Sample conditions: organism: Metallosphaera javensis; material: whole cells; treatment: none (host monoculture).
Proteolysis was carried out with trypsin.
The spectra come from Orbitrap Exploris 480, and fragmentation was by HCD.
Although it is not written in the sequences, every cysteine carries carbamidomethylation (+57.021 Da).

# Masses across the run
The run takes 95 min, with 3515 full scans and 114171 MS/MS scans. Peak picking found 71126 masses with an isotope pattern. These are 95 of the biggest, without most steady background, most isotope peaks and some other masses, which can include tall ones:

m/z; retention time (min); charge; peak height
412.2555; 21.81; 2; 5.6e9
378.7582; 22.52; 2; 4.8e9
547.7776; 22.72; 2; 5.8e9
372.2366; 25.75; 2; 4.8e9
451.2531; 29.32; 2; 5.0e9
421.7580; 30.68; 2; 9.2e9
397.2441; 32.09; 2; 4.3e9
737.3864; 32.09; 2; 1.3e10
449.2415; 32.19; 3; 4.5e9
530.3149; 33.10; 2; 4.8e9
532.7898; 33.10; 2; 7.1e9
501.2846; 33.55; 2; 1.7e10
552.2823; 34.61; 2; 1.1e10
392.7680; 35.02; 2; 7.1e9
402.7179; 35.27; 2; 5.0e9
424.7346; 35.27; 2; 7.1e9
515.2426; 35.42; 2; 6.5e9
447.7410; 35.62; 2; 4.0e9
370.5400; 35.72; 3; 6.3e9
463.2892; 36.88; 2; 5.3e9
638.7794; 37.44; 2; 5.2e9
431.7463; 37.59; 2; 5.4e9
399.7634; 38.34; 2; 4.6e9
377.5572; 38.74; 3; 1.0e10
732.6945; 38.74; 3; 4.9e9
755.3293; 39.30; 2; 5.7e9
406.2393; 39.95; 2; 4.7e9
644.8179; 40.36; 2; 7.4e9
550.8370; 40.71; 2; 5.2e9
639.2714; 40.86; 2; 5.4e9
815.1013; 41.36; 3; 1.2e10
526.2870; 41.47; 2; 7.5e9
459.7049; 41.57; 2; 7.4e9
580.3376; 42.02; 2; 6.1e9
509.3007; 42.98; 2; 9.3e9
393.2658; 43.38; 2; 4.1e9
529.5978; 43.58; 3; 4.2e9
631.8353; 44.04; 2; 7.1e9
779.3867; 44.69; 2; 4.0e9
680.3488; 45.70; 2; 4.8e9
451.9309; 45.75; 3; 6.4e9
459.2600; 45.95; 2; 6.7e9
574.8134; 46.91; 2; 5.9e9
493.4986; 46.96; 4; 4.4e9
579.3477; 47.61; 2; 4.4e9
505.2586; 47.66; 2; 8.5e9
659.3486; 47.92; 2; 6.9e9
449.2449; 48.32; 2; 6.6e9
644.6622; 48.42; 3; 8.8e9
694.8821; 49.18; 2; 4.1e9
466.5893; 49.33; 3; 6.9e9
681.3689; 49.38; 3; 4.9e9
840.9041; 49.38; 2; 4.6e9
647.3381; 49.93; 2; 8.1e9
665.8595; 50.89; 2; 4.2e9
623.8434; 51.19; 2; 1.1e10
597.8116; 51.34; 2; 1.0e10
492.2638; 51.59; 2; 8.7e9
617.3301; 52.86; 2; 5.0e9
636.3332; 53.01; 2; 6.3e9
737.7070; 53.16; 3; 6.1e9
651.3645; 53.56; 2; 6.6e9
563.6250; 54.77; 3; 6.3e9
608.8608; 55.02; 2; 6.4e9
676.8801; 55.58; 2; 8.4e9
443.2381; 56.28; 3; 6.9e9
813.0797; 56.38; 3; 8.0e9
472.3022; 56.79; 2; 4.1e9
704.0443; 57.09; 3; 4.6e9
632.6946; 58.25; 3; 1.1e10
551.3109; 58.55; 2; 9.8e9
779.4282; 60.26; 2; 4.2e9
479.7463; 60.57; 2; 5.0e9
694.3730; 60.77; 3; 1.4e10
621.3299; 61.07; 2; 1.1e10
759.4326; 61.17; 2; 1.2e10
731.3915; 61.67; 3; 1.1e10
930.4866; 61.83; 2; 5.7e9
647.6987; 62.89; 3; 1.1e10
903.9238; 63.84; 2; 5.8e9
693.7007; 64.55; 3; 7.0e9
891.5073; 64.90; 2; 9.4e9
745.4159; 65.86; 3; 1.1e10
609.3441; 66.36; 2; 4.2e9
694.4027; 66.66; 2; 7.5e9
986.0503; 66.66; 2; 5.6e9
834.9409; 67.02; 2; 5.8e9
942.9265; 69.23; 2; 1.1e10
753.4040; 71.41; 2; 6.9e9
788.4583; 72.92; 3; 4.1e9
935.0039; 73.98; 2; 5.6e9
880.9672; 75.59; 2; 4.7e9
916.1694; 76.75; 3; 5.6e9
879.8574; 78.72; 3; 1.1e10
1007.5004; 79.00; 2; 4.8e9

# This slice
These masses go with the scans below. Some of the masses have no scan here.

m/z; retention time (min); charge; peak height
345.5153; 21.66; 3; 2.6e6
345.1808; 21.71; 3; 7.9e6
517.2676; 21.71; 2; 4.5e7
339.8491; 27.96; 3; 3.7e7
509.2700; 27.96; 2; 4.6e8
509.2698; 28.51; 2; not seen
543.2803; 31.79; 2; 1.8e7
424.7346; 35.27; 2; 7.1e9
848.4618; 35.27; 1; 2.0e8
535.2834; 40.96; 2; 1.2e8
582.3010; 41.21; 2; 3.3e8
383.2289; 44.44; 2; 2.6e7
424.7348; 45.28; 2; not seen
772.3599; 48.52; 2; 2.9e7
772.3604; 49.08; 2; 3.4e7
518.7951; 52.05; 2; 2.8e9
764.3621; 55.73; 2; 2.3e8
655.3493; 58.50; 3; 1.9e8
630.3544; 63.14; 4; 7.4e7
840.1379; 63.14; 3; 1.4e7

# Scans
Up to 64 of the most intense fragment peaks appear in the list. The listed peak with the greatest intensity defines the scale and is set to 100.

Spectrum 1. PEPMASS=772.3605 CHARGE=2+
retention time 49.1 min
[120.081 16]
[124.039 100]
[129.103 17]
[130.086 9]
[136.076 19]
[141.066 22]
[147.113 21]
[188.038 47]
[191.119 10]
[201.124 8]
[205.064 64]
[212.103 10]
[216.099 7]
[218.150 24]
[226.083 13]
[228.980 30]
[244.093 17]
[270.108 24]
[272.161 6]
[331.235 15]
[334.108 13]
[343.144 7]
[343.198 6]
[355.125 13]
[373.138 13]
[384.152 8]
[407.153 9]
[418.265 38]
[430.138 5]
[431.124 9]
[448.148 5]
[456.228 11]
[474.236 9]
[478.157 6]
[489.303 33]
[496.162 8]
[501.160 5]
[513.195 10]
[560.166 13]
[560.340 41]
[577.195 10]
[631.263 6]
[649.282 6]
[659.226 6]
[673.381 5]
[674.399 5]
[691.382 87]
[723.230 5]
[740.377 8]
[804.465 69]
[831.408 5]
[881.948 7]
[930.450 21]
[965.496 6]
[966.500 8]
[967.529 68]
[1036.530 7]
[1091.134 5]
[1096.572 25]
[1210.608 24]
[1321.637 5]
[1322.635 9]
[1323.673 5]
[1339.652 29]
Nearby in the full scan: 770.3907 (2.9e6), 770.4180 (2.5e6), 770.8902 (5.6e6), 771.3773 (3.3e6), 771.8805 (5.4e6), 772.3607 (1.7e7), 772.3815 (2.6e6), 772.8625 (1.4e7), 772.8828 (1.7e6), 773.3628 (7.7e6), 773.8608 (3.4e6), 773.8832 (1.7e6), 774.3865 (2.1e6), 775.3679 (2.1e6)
Matches:
  GM(+15.99)ENEYIMAASLAK	99%
Peak annotations:
ion	m/z
y1	147.11
y2	218.15
y3	331.24
y4	418.27
y5	489.30
y6	560.34
y7	691.38
y8	804.47
y9	967.53
y10	1096.57
y11	1210.61
y12	1339.65
b2	205.06
b3	334.11
b4	448.15
b5	577.20
y1-H2O	129.10
y1-NH3	130.09
y2-NH3	201.12
y12-H2O	1321.64
y12-NH3	1322.64
b2-CH4SO	141.07
b3-CH4SO	270.11
b4-CH4SO	384.15
b4-H2O	430.14
b4-NH3	431.12
b5-CH4SO	513.20
b5-NH3	560.17
b6-NH3	723.23
int. EN-CO	216.10
int. EN-H2O	226.08
int. EN	244.09
int. ASL	272.16
int. AASL	343.20
int. ENE-H2O	355.13
int. ENE	373.14
int. NEY	407.15
immonium Y	136.08

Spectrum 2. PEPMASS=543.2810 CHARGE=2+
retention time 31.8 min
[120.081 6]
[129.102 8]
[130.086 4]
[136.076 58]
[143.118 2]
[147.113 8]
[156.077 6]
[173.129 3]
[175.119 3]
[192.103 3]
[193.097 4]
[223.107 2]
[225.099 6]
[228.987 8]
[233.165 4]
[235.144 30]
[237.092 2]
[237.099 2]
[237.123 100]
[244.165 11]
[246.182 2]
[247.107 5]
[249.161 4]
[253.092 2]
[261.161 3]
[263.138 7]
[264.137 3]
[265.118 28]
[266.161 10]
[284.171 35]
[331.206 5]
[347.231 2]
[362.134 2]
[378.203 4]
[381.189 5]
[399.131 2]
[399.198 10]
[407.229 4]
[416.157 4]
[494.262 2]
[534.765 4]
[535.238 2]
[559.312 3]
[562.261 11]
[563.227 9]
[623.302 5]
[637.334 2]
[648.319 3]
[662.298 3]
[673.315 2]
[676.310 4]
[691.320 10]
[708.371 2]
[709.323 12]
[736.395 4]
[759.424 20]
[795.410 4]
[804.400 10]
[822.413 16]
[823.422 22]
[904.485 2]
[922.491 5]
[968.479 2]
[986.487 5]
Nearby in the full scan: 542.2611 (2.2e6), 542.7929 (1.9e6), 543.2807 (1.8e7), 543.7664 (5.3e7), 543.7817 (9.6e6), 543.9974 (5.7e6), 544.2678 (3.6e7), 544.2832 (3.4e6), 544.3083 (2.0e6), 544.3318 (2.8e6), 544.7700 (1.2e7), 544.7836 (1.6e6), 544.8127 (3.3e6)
Matches:
  VYSLEM(+15.99)TVK	99%
Peak annotations:
ion	m/z
y1	147.11
y2	246.18
y3	347.23
y4	494.26
y5	623.30
y6	736.40
y7	823.42
y8	986.49
b2	263.14
y1-H2O	129.10
y1-NH3	130.09
y5-CH4SO	559.31
y7-CH4SO	759.42
y8-CH4SO	922.49
y8-H2O	968.48
a2	235.14
prec-NH3²⁺	534.77
immonium Y	136.08

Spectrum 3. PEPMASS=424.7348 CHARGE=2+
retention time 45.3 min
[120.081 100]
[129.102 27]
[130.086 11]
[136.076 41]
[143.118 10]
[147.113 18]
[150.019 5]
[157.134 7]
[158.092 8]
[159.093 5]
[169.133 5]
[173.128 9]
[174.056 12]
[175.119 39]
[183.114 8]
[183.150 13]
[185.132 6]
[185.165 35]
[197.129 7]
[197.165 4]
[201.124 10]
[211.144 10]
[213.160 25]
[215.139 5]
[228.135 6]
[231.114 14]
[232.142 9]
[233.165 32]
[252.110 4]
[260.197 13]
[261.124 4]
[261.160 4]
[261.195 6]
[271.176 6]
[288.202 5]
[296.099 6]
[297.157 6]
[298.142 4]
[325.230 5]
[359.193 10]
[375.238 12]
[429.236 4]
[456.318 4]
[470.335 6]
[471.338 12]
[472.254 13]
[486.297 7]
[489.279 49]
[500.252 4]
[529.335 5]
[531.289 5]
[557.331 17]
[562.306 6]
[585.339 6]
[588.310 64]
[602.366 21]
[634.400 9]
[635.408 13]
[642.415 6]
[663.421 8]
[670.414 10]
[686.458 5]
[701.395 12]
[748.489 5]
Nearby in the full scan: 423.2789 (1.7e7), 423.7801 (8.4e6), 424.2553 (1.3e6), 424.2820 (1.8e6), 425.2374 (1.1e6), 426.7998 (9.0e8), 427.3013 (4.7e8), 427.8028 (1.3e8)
Matches:
  FLGGLEGR	98%
Peak annotations:
ion	m/z
y1	175.12
y2	232.14
y5	531.29
y6	588.31
y7	701.40
b2	261.16
y1-NH3	158.09
a2	233.17
int. LGG	228.14
immonium F	120.08
Probable second peptide in the scan: KIVSEILNSIR/3 at m/z 424.60, with y2 288.20, y3 375.24, y4 489.28, b5 557.33, y5 602.37, b6 670.41

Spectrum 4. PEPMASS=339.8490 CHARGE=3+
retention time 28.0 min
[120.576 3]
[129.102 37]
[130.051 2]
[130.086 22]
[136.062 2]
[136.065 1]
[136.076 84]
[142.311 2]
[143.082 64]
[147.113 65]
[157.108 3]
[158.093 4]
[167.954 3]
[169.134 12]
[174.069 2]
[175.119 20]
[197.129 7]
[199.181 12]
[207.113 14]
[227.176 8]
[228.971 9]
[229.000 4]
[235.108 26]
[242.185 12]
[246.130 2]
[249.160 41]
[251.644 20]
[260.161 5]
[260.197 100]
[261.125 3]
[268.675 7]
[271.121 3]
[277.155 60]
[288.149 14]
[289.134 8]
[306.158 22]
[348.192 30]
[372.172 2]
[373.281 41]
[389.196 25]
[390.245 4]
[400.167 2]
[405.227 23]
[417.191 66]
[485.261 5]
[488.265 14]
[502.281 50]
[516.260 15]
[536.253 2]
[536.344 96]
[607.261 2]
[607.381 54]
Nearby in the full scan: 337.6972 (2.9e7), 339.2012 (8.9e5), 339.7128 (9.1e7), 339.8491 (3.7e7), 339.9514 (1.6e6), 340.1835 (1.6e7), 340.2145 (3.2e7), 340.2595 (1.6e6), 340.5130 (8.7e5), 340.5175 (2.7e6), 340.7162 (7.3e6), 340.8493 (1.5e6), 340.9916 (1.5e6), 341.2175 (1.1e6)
Matches:
  RMEVPVMR	99%
Peak annotations:
ion	m/z
y1	175.12
y2	306.16
y3	405.23
y4	502.28
y4²⁺	251.64
b2	288.15
b3	417.19
b4	516.26
y1-H2O	157.11
y1-NH3	158.09
y2-NH3	289.13
b2-NH3	271.12
b2-NH3²⁺	136.07
b3-NH3	400.17
a3	389.20
a4	488.27

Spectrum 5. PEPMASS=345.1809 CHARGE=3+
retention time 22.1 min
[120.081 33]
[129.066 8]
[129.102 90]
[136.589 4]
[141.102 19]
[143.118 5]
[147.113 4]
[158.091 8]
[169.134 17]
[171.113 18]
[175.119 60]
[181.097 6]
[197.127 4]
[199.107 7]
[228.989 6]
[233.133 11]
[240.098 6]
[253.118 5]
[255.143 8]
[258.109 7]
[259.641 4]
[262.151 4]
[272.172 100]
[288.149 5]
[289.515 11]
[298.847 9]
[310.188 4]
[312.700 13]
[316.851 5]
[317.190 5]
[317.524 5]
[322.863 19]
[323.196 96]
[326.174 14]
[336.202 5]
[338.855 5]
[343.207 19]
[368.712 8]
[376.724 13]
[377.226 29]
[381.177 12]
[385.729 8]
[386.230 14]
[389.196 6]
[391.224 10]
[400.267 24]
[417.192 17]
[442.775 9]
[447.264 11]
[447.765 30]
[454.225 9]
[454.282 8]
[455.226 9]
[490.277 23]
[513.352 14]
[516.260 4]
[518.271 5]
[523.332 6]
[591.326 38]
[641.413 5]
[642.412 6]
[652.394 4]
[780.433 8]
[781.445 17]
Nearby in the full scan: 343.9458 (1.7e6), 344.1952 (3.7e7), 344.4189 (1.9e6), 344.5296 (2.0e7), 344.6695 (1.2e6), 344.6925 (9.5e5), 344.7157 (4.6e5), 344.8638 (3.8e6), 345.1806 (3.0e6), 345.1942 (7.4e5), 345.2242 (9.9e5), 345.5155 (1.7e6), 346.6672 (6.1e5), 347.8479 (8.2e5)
Relative to scan 4, the neutral mass is about 16.00 Da heavier. The peaks in common include scan 4's b2, b3, b4 and y1. Moved by the same mass, divided by the ion's charge: scan 4's y4 to 518.27, y4²⁺ to 259.64.
Matches:
  RMEVPVM(+15.99)R	90%
Peak annotations:
ion	m/z
y1	175.12
y4	518.27
y4²⁺	259.64
b2	288.15
b3	417.19
b4	516.26
y1-NH3	158.09
a3	389.20

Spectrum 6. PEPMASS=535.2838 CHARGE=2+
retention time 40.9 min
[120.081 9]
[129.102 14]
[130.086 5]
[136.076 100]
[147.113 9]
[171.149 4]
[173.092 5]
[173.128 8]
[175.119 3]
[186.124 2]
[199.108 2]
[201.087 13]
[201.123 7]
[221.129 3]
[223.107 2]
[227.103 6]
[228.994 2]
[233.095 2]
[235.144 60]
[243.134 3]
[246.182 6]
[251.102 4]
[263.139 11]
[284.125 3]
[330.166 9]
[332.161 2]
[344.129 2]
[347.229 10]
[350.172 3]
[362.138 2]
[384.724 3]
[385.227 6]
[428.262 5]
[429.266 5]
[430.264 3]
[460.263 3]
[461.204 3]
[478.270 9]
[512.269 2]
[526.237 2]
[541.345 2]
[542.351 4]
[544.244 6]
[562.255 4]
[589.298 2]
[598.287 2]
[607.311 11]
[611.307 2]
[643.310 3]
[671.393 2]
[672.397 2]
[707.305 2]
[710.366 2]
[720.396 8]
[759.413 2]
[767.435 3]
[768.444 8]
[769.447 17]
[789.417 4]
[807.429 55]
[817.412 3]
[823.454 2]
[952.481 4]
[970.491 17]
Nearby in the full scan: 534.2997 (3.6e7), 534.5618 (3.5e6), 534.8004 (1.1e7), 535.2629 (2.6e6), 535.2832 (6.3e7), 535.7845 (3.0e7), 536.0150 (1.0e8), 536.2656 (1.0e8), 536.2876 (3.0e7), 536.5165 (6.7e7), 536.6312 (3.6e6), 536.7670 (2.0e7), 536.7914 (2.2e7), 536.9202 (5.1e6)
Against scan 2, this peptide measures about 15.99 Da lighter. Shared peaks include scan 2's b2, y1, y2 and y3. Moved by the same mass: scan 2's y4 to 478.27, y5 to 607.31, y6 to 720.40, y7 to 807.43, y8 to 970.49.
Matches:
  VYSLEMTVK	99%
Peak annotations:
ion	m/z
y1	147.11
y2	246.18
y3	347.23
y4	478.27
y5	607.31
y6	720.40
y7	807.43
y8	970.49
b2	263.14
b3	350.17
y1-H2O	129.10
y1-NH3	130.09
y4-H2O	460.26
y5-H2O	589.30
y7-H2O	789.42
y8-H2O	952.48
b3-H2O	332.16
a2	235.14
int. SL-CO	173.13
int. SL	201.12
int. YS-CO	223.11
int. MT	233.10
int. LE	243.13
int. YS	251.10
int. SLE	330.17
int. EMT-H2O	344.13
int. EMT	362.14
int. SLEM	461.20
immonium Y	136.08

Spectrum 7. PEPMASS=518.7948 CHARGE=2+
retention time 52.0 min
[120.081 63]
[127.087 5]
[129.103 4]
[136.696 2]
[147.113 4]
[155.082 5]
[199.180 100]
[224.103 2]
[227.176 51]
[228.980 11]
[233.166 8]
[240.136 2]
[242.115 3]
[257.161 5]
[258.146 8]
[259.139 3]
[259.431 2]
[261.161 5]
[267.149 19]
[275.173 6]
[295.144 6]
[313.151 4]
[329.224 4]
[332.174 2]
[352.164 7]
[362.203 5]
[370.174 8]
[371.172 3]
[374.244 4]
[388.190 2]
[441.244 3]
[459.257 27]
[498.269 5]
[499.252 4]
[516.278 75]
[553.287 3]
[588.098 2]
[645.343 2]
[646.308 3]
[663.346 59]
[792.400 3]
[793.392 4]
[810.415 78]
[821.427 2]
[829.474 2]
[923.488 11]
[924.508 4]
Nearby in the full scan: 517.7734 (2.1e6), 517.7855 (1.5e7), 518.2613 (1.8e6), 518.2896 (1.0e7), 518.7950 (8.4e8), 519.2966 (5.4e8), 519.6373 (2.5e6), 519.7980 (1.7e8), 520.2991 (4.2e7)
Matches:
  LLFFGPSQK	99%
Peak annotations:
ion	m/z
y1	147.11
y2	275.17
y3	362.20
y4	459.26
y5	516.28
y6	663.35
y6²⁺	332.17
y7	810.42
b2	227.18
b3	374.24
y1-H2O	129.10
y2-H2O	257.16
y2-NH3	258.15
y4-H2O	441.24
y5-H2O	498.27
y5-NH3	499.25
y7-H2O	792.40
y7-NH3	793.39
a2	199.18
int. GP-CO	127.09
int. GP	155.08
int. GPS-H2O	224.10
int. LF-CO	233.17
int. GPS	242.12
int. LF	261.16
int. FF-CO	267.15
int. FF	295.14
int. PSQ	313.15
int. FFG	352.16
int. GPSQ	370.17
immonium F	120.08

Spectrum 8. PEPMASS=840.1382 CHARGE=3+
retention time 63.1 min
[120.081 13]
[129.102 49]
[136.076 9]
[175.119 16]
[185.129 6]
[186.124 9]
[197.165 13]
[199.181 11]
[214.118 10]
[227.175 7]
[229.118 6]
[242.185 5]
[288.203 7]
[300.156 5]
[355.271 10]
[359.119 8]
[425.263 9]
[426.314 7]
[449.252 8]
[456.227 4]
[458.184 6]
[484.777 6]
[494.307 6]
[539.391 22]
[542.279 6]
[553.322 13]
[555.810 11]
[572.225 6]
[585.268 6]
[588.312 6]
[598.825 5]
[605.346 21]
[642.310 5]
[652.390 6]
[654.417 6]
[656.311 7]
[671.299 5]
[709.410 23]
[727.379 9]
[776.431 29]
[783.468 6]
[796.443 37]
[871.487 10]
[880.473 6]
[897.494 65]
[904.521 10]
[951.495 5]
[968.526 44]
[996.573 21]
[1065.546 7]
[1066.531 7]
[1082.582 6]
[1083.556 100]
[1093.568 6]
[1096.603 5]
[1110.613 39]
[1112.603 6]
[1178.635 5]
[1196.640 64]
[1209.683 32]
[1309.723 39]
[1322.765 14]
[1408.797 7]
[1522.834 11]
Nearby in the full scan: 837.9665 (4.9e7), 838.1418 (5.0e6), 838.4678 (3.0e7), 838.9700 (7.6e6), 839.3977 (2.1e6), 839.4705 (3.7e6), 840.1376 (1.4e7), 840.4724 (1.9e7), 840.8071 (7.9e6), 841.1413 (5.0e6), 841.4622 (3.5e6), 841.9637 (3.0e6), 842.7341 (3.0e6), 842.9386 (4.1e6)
Matches:
  KIIAIDENVNVLIDATSGVQHLR	99%
Peak annotations:
ion	m/z
y1	175.12
y2	288.20
y3	425.26
y4	553.32
y5	652.39
y6	709.41
y7	796.44
y9	968.53
y10	1083.56
y10²⁺	542.28
y11	1196.64
y11²⁺	598.83
y12	1309.72
y13	1408.80
y14	1522.83
y20²⁺	1082.58
b2	242.19
b3	355.27
b5	539.39
b6	654.42
b7	783.47
b8	897.49
b8²⁺	449.25
b9	996.57
b10	1110.61
b10²⁺	555.81
b11	1209.68
b11²⁺	605.35
b12	1322.77
y9-NH3	951.50
y10-H2O	1065.55
y10-NH3	1066.53
y11-H2O	1178.64
b8-NH3	880.47
int. IA	185.13
int. NV-CO	186.12
int. II-CO	199.18
int. NV	214.12
int. II	227.18
int. ID	229.12
int. AID	300.16
int. DEN	359.12

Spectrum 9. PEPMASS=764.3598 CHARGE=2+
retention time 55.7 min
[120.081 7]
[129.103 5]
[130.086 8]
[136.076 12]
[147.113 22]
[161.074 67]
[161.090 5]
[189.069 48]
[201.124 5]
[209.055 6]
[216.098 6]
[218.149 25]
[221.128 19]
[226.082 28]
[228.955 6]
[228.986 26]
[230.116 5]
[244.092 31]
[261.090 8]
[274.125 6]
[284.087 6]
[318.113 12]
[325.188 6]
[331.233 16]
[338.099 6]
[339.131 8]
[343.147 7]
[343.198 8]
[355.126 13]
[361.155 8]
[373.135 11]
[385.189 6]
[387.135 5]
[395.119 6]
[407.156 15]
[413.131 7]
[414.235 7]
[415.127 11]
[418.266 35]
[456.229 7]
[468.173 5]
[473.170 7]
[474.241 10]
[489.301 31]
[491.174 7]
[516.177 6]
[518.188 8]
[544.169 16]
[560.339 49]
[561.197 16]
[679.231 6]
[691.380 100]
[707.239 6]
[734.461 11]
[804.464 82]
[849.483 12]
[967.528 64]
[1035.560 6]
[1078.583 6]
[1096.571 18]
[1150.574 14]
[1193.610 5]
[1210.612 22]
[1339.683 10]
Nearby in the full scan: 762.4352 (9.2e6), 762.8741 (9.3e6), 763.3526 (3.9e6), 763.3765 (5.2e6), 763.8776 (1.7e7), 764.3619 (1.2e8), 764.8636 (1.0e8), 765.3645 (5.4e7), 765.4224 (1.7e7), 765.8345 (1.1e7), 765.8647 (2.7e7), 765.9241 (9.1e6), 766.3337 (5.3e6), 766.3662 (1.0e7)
Relative to scan 1, this peptide measures about 16.00 Da lighter. The peaks in common include that scan's y4, y5, y6, y7, y8, y9, y10 and y11. Shifted by that mass: scan 1's b2 to 189.07, b3 to 318.11, b5 to 561.20.
Matches:
  GMENEYIMAASLAK	99%
Peak annotations:
ion	m/z
y1	147.11
y2	218.15
y3	331.23
y4	418.27
y5	489.30
y6	560.34
y7	691.38
y8	804.46
y9	967.53
y10	1096.57
y11	1210.61
b2	189.07
b3	318.11
b5	561.20
y1-H2O	129.10
y1-NH3	130.09
y2-NH3	201.12
b4-NH3	415.13
b5-NH3	544.17
b6-NH3	707.24
a2	161.07
int. EN-CO	216.10
int. EN-H2O	226.08
int. AAS	230.12
int. EN	244.09
int. ME	261.09
int. AASL	343.20
int. ENE-H2O	355.13
int. MAAS	361.16
int. ENE	373.14
int. NEY	407.16
immonium Y	136.08

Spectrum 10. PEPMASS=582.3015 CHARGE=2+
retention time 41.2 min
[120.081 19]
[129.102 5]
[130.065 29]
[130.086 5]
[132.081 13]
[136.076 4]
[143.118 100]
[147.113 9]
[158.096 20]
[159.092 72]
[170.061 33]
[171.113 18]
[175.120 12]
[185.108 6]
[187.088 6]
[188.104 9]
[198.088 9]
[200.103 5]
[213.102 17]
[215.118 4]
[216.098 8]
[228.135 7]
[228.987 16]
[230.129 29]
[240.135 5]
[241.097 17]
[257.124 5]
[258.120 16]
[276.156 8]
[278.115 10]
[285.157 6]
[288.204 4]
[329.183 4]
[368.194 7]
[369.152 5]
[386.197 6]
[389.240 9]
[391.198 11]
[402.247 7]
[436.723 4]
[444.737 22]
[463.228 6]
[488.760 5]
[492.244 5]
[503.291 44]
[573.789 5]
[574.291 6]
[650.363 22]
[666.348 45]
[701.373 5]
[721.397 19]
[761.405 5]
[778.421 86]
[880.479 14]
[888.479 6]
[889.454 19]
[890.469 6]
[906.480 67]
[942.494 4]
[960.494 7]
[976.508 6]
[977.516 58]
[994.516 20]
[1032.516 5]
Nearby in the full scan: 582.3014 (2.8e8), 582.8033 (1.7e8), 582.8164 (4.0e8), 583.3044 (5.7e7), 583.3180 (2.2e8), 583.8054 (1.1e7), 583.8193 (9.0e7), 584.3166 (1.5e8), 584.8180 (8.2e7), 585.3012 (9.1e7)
Matches: unassigned

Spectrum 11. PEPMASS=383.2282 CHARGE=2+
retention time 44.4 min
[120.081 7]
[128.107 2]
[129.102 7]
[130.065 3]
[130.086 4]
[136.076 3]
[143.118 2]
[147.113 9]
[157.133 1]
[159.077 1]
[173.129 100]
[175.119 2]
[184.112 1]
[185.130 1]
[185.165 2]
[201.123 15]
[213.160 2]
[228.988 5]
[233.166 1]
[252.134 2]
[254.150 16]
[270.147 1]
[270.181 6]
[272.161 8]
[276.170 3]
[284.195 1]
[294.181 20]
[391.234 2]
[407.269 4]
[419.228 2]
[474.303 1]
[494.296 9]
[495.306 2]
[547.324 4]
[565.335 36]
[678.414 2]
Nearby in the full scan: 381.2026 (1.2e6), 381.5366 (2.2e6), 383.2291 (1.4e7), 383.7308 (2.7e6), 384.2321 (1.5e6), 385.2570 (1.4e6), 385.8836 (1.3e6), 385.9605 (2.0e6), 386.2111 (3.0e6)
Matches:
  SLASLFK	99%
Peak annotations:
ion	m/z
y1	147.11
y2	294.18
y3	407.27
y4	494.30
y5	565.34
y6	678.41
b2	201.12
b3	272.16
y1-H2O	129.10
y1-NH3	130.09
y2-H2O	276.17
y5-H2O	547.32
b3-H2O	254.15
a2	173.13
int. LA-CO	157.13
int. AS	159.08
int. LA	185.13
int. ASLF	419.23
immonium F	120.08

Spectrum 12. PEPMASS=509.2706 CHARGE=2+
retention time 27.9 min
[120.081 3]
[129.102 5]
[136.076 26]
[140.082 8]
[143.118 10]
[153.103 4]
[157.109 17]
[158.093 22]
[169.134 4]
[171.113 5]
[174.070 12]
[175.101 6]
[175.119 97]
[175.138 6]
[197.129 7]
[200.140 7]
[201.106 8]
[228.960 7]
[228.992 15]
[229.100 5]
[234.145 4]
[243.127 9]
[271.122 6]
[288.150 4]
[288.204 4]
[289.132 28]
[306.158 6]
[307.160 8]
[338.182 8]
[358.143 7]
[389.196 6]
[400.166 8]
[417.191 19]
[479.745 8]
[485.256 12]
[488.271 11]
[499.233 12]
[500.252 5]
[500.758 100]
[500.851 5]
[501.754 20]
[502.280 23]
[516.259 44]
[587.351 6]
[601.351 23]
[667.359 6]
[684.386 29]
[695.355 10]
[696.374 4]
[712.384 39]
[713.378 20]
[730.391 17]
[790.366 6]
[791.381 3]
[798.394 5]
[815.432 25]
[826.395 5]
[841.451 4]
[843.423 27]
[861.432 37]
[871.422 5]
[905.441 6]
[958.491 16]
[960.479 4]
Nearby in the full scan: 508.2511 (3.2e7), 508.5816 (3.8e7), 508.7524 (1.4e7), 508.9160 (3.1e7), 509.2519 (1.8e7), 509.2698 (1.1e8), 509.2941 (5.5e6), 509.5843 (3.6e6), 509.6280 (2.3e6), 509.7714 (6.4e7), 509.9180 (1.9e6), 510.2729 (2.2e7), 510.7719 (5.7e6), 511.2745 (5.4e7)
The same neutral mass as scan 4, at another charge and at about the same time. Recurring here: that scan's b2, b3, b4, y1, y2 and y4.
Matches:
  RMEVPVMR	99%
Peak annotations:
ion	m/z
y1	175.12
y2	306.16
y4	502.28
y5	601.35
y6	730.39
y7	861.43
b2	288.15
b3	417.19
b4	516.26
b5²⁺	307.16
b6	712.38
b7	843.42
y1-H2O	157.11
y1-NH3	158.09
y2-NH3	289.13
y4-NH3	485.26
y4-NH3²⁺	243.13
b2-NH3	271.12
b3-NH3	400.17
b4-NH3	499.23
b6-NH3	695.36
b7-NH3	826.40
a3	389.20
a6	684.39
a7	815.43
prec-NH3²⁺	500.76
int. VP-CO	169.13
int. VP	197.13

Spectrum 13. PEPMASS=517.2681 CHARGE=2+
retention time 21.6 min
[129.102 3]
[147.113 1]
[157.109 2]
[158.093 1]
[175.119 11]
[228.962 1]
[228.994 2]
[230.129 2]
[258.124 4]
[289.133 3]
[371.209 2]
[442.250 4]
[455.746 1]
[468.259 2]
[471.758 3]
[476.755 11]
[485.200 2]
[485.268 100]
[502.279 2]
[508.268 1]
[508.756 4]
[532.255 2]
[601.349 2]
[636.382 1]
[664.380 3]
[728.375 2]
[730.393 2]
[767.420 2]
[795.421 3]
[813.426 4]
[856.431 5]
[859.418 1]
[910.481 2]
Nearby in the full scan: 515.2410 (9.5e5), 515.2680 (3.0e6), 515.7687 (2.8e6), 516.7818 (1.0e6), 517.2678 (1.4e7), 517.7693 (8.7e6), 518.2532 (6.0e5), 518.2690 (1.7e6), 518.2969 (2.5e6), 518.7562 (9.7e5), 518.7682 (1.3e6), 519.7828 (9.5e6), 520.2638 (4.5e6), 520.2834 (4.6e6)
Relative to scan 12, this peptide measures about 16.00 Da heavier. The peaks in common include scan 12's y1, y4, y5 and y6. Shifted by that mass: that scan's b4 to 532.26, b6 to 728.38, b7 to 859.42.
Matches:
  RM(+15.99)EVPVMR	99%
Peak annotations:
ion	m/z
y1	175.12
y4	502.28
y5	601.35
y6	730.39
b4	532.26
b6	728.38
b7	859.42
y1-H2O	157.11
y1-NH3	158.09
y2-NH3	289.13
y7-CH4SO	813.43
b4-CH4SO	468.26
b6-CH4SO	664.38
b7-CH4SO	795.42
prec-CH4SO²⁺	485.27
prec-H2O²⁺	508.27
prec-NH3²⁺	508.76

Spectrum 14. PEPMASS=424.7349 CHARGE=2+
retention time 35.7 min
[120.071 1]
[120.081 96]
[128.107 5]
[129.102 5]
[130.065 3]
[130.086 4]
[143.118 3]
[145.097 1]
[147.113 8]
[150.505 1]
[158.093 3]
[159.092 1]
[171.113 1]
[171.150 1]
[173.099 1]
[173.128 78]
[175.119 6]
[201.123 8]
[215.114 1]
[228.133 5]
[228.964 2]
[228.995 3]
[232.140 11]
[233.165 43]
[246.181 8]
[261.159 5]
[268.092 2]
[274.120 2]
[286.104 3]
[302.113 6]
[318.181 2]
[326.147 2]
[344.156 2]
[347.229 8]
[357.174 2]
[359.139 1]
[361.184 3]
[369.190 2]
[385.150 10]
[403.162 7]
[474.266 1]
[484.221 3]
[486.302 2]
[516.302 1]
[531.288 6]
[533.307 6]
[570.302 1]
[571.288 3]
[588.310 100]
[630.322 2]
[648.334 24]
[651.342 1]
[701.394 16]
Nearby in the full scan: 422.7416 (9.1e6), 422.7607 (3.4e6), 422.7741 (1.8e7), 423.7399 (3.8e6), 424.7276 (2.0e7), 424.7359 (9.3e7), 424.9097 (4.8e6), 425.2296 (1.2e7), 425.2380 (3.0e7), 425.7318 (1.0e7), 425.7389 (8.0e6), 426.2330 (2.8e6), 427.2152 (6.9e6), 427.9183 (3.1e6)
Same precursor as scan 3, but 10 min earlier. Recurring here: scan 3's b2, y1, y2, y5, y6 and y7.
Matches:
  FLGGLEGR	99%
Peak annotations:
ion	m/z
y1	175.12
y2	232.14
y3	361.18
y4	474.27
y5	531.29
y6	588.31
y7	701.39
b2	261.16
b3	318.18
y1-NH3	158.09
y2-NH3	215.11
y3-NH3	344.16
y6-H2O	570.30
y6-NH3	571.29
a2	233.17
int. LG-CO	143.12
int. LG	171.11
int. LGG	228.13
int. GGLE	357.17
immonium F	120.08

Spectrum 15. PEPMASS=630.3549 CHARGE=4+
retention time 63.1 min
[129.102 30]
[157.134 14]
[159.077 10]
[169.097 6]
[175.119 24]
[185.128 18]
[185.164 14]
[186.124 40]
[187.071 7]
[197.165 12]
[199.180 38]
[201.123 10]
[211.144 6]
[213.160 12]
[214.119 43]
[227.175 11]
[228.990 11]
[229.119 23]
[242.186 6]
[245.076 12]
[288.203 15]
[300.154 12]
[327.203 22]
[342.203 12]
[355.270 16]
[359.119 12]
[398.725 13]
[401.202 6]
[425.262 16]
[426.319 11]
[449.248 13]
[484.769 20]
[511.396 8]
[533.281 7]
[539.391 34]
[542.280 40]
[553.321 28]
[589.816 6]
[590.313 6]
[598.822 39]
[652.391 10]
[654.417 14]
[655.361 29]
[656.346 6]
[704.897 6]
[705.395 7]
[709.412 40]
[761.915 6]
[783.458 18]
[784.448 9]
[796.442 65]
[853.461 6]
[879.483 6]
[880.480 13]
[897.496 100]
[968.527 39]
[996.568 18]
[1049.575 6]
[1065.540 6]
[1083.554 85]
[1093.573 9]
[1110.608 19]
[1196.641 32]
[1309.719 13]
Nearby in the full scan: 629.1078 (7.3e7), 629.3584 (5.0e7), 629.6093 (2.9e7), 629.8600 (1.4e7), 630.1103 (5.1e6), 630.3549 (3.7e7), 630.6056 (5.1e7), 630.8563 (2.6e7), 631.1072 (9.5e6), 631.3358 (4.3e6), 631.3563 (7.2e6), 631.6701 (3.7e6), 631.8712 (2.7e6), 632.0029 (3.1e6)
The same neutral mass as scan 8, in a different charge state and at about the same time. Shared peaks include scan 8's y6, y7, y9, y10, y10²⁺, y11, y11²⁺ and y12.
Matches:
  KIIAIDENVNVLIDATSGVQHLR	99%
Peak annotations:
ion	m/z
y1	175.12
y2	288.20
y3	425.26
y4	553.32
y5	652.39
y6	709.41
y7	796.44
y7²⁺	398.73
y9	968.53
y9²⁺	484.77
y10	1083.55
y10²⁺	542.28
y11	1196.64
y11²⁺	598.82
y12	1309.72
y12²⁺	655.36
y13²⁺	704.90
y14²⁺	761.92
b2	242.19
b3	355.27
b5	539.39
b6	654.42
b7	783.46
b8	897.50
b9	996.57
b10	1110.61
y10-H2O	1065.54
y10-H2O²⁺	533.28
y11-H2O²⁺	589.82
y11-NH3²⁺	590.31
b8-H2O	879.48
b8-NH3	880.48
a5	511.40
int. IA-CO	157.13
int. DA-CO	159.08
int. IA	185.13
int. VL-CO	185.16
int. NV-CO	186.12
int. DA	187.07
int. II-CO	199.18
int. ID-CO	201.12
int. VL	213.16
int. NV	214.12
int. II	227.18
int. ID	229.12
int. DE	245.08
int. AID	300.15
int. NVL	327.20
int. LID	342.20
int. DEN	359.12
int. IDAT	401.20
y13²⁺ 13C	705.40

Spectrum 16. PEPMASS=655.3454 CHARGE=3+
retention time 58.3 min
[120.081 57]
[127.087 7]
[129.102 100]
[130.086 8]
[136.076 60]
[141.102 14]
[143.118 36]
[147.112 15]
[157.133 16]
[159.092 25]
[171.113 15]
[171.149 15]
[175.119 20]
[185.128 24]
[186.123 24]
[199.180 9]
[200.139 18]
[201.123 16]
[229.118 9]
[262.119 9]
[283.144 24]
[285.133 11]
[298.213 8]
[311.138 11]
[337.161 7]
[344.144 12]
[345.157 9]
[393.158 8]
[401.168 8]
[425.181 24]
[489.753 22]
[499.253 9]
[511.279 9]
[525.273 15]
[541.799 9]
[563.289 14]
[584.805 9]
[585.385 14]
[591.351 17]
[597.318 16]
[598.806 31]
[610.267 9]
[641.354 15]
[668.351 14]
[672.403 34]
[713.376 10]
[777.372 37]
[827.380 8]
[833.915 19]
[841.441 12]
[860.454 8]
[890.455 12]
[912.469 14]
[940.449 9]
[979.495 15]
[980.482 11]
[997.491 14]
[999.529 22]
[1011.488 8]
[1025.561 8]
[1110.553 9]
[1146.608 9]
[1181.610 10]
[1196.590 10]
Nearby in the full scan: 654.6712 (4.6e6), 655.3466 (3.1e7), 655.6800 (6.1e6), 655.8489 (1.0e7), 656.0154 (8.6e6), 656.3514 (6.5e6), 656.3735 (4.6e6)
Matches: unassigned

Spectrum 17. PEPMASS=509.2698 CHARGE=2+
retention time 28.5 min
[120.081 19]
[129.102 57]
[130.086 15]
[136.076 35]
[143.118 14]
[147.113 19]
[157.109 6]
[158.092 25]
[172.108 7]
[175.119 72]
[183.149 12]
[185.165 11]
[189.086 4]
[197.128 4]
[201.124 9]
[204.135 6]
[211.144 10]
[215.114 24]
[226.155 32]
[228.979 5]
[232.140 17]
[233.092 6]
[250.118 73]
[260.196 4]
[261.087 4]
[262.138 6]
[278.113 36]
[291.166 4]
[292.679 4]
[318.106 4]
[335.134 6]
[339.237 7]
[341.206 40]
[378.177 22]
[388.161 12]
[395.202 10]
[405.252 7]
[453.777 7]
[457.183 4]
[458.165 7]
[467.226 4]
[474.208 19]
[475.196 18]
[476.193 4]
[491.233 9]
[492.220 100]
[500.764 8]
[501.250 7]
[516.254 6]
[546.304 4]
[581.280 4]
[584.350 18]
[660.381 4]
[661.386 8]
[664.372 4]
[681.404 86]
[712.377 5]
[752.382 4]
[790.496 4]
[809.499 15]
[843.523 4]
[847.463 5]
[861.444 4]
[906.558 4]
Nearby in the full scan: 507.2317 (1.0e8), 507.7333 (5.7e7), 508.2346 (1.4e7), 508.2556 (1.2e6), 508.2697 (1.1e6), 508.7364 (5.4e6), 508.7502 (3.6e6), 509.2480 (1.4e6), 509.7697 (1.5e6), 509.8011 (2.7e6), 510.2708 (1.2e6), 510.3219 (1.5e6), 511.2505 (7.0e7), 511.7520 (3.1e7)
Same precursor as scan 12. Recurring here: that scan's b4, b6, y1 and y7.
Matches:
  RMEVPVMR	98%
Peak annotations:
ion	m/z
y1	175.12
y7	861.44
b4	516.25
b6	712.38
y1-H2O	157.11
y1-NH3	158.09
b4-NH3²⁺	250.12
prec-NH3²⁺	500.76

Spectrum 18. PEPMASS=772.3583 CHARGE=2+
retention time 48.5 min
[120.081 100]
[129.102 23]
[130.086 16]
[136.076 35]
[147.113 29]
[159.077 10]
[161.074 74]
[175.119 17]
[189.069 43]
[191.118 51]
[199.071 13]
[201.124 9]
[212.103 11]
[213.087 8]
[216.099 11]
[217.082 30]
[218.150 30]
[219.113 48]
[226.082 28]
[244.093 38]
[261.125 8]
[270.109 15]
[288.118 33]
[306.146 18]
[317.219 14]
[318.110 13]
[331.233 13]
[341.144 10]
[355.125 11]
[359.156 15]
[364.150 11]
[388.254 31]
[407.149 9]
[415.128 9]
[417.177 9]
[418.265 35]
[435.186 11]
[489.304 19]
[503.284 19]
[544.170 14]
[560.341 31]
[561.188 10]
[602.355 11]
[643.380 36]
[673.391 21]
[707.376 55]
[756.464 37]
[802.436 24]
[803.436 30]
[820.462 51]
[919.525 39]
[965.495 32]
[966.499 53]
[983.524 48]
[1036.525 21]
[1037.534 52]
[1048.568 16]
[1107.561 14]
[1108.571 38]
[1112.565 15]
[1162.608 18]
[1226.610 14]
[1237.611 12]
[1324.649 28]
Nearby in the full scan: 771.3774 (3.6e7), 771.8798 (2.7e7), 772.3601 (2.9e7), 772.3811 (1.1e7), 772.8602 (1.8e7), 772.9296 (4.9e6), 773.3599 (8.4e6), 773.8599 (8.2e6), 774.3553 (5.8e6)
Same precursor as scan 1. A modification may sit on another residue here, which would move the fragments between the two sites. Shared peaks include that scan's y1, y2, y3, y4, y5 and y6.
Matches:
  GMENEYIM(+15.99)AASLAK	99%
Peak annotations:
ion	m/z
y1	147.11
y2	218.15
y3	331.23
y4	418.27
y5	489.30
y6	560.34
y7	707.38
y8	820.46
y9	983.52
y10	1112.57
y11	1226.61
b2	189.07
b3	318.11
y1-H2O	129.10
y1-NH3	130.09
y2-NH3	201.12
y7-CH4SO	643.38
y8-CH4SO	756.46
y8-NH3	803.44
y9-CH4SO	919.53
y9-NH3	966.50
y10-CH4SO	1048.57
y11-CH4SO	1162.61
b4-NH3	415.13
b5-NH3	544.17
a2	161.07
int. AS	159.08
int. EN-CO	216.10
int. EN-H2O	226.08
int. EN	244.09
int. IM(+15.99)	261.13
immonium Y	136.08

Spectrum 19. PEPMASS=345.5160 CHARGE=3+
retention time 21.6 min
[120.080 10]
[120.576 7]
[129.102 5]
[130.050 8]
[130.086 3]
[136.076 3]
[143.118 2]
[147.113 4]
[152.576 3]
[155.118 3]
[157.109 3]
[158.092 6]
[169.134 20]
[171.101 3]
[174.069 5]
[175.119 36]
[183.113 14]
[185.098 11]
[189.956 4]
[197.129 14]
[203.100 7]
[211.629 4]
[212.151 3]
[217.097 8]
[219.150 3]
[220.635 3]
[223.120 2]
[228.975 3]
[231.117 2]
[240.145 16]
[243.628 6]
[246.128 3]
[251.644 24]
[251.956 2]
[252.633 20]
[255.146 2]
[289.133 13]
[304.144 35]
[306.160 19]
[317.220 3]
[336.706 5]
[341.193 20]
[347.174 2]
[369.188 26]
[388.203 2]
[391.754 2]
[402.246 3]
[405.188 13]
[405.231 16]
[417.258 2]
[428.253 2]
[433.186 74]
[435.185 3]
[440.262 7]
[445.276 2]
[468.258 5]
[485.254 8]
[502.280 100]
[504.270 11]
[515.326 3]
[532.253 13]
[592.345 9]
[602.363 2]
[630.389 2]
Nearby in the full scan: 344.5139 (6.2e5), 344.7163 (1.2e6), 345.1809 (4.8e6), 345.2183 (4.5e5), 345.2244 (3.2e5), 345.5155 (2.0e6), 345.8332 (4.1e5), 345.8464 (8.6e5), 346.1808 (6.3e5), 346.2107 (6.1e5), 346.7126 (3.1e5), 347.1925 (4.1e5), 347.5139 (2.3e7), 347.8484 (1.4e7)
Matches:
  RM(+15.99)EVPVMR at M+1	99%
Peak annotations:
ion	m/z
y1	175.12
y2	306.16
y3	405.23
y4	502.28
y4²⁺	251.64
b2	304.14
b2²⁺	152.58
b3	433.19
b3²⁺	217.10
b4	532.25
y1-H2O	157.11
y1-NH3	158.09
y2-NH3	289.13
y3-NH3	388.20
y4-NH3	485.25
b2-CH4SO	240.15
b3-CH4SO	369.19
b4-CH4SO	468.26
a3	405.19
int. VP-CO	169.13
int. VP	197.13
int. VM	231.12

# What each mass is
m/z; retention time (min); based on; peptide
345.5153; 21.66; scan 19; RM(+15.99)EVPVMR at M+1
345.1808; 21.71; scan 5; RMEVPVM(+15.99)R
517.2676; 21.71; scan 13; RM(+15.99)EVPVMR
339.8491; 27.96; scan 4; RMEVPVMR
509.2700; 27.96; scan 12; RMEVPVMR
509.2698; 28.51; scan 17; RMEVPVMR
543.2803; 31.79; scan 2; VYSLEM(+15.99)TVK
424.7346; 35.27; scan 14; FLGGLEGR
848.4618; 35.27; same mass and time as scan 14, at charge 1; FLGGLEGR
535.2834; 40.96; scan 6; VYSLEMTVK
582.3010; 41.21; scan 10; unlabelled
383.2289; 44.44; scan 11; SLASLFK
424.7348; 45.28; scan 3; FLGGLEGR
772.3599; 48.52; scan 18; GMENEYIM(+15.99)AASLAK
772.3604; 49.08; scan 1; GM(+15.99)ENEYIMAASLAK
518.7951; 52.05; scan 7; LLFFGPSQK
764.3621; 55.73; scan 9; GMENEYIMAASLAK
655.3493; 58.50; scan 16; unlabelled
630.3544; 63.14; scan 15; KIIAIDENVNVLIDATSGVQHLR
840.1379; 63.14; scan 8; KIIAIDENVNVLIDATSGVQHLR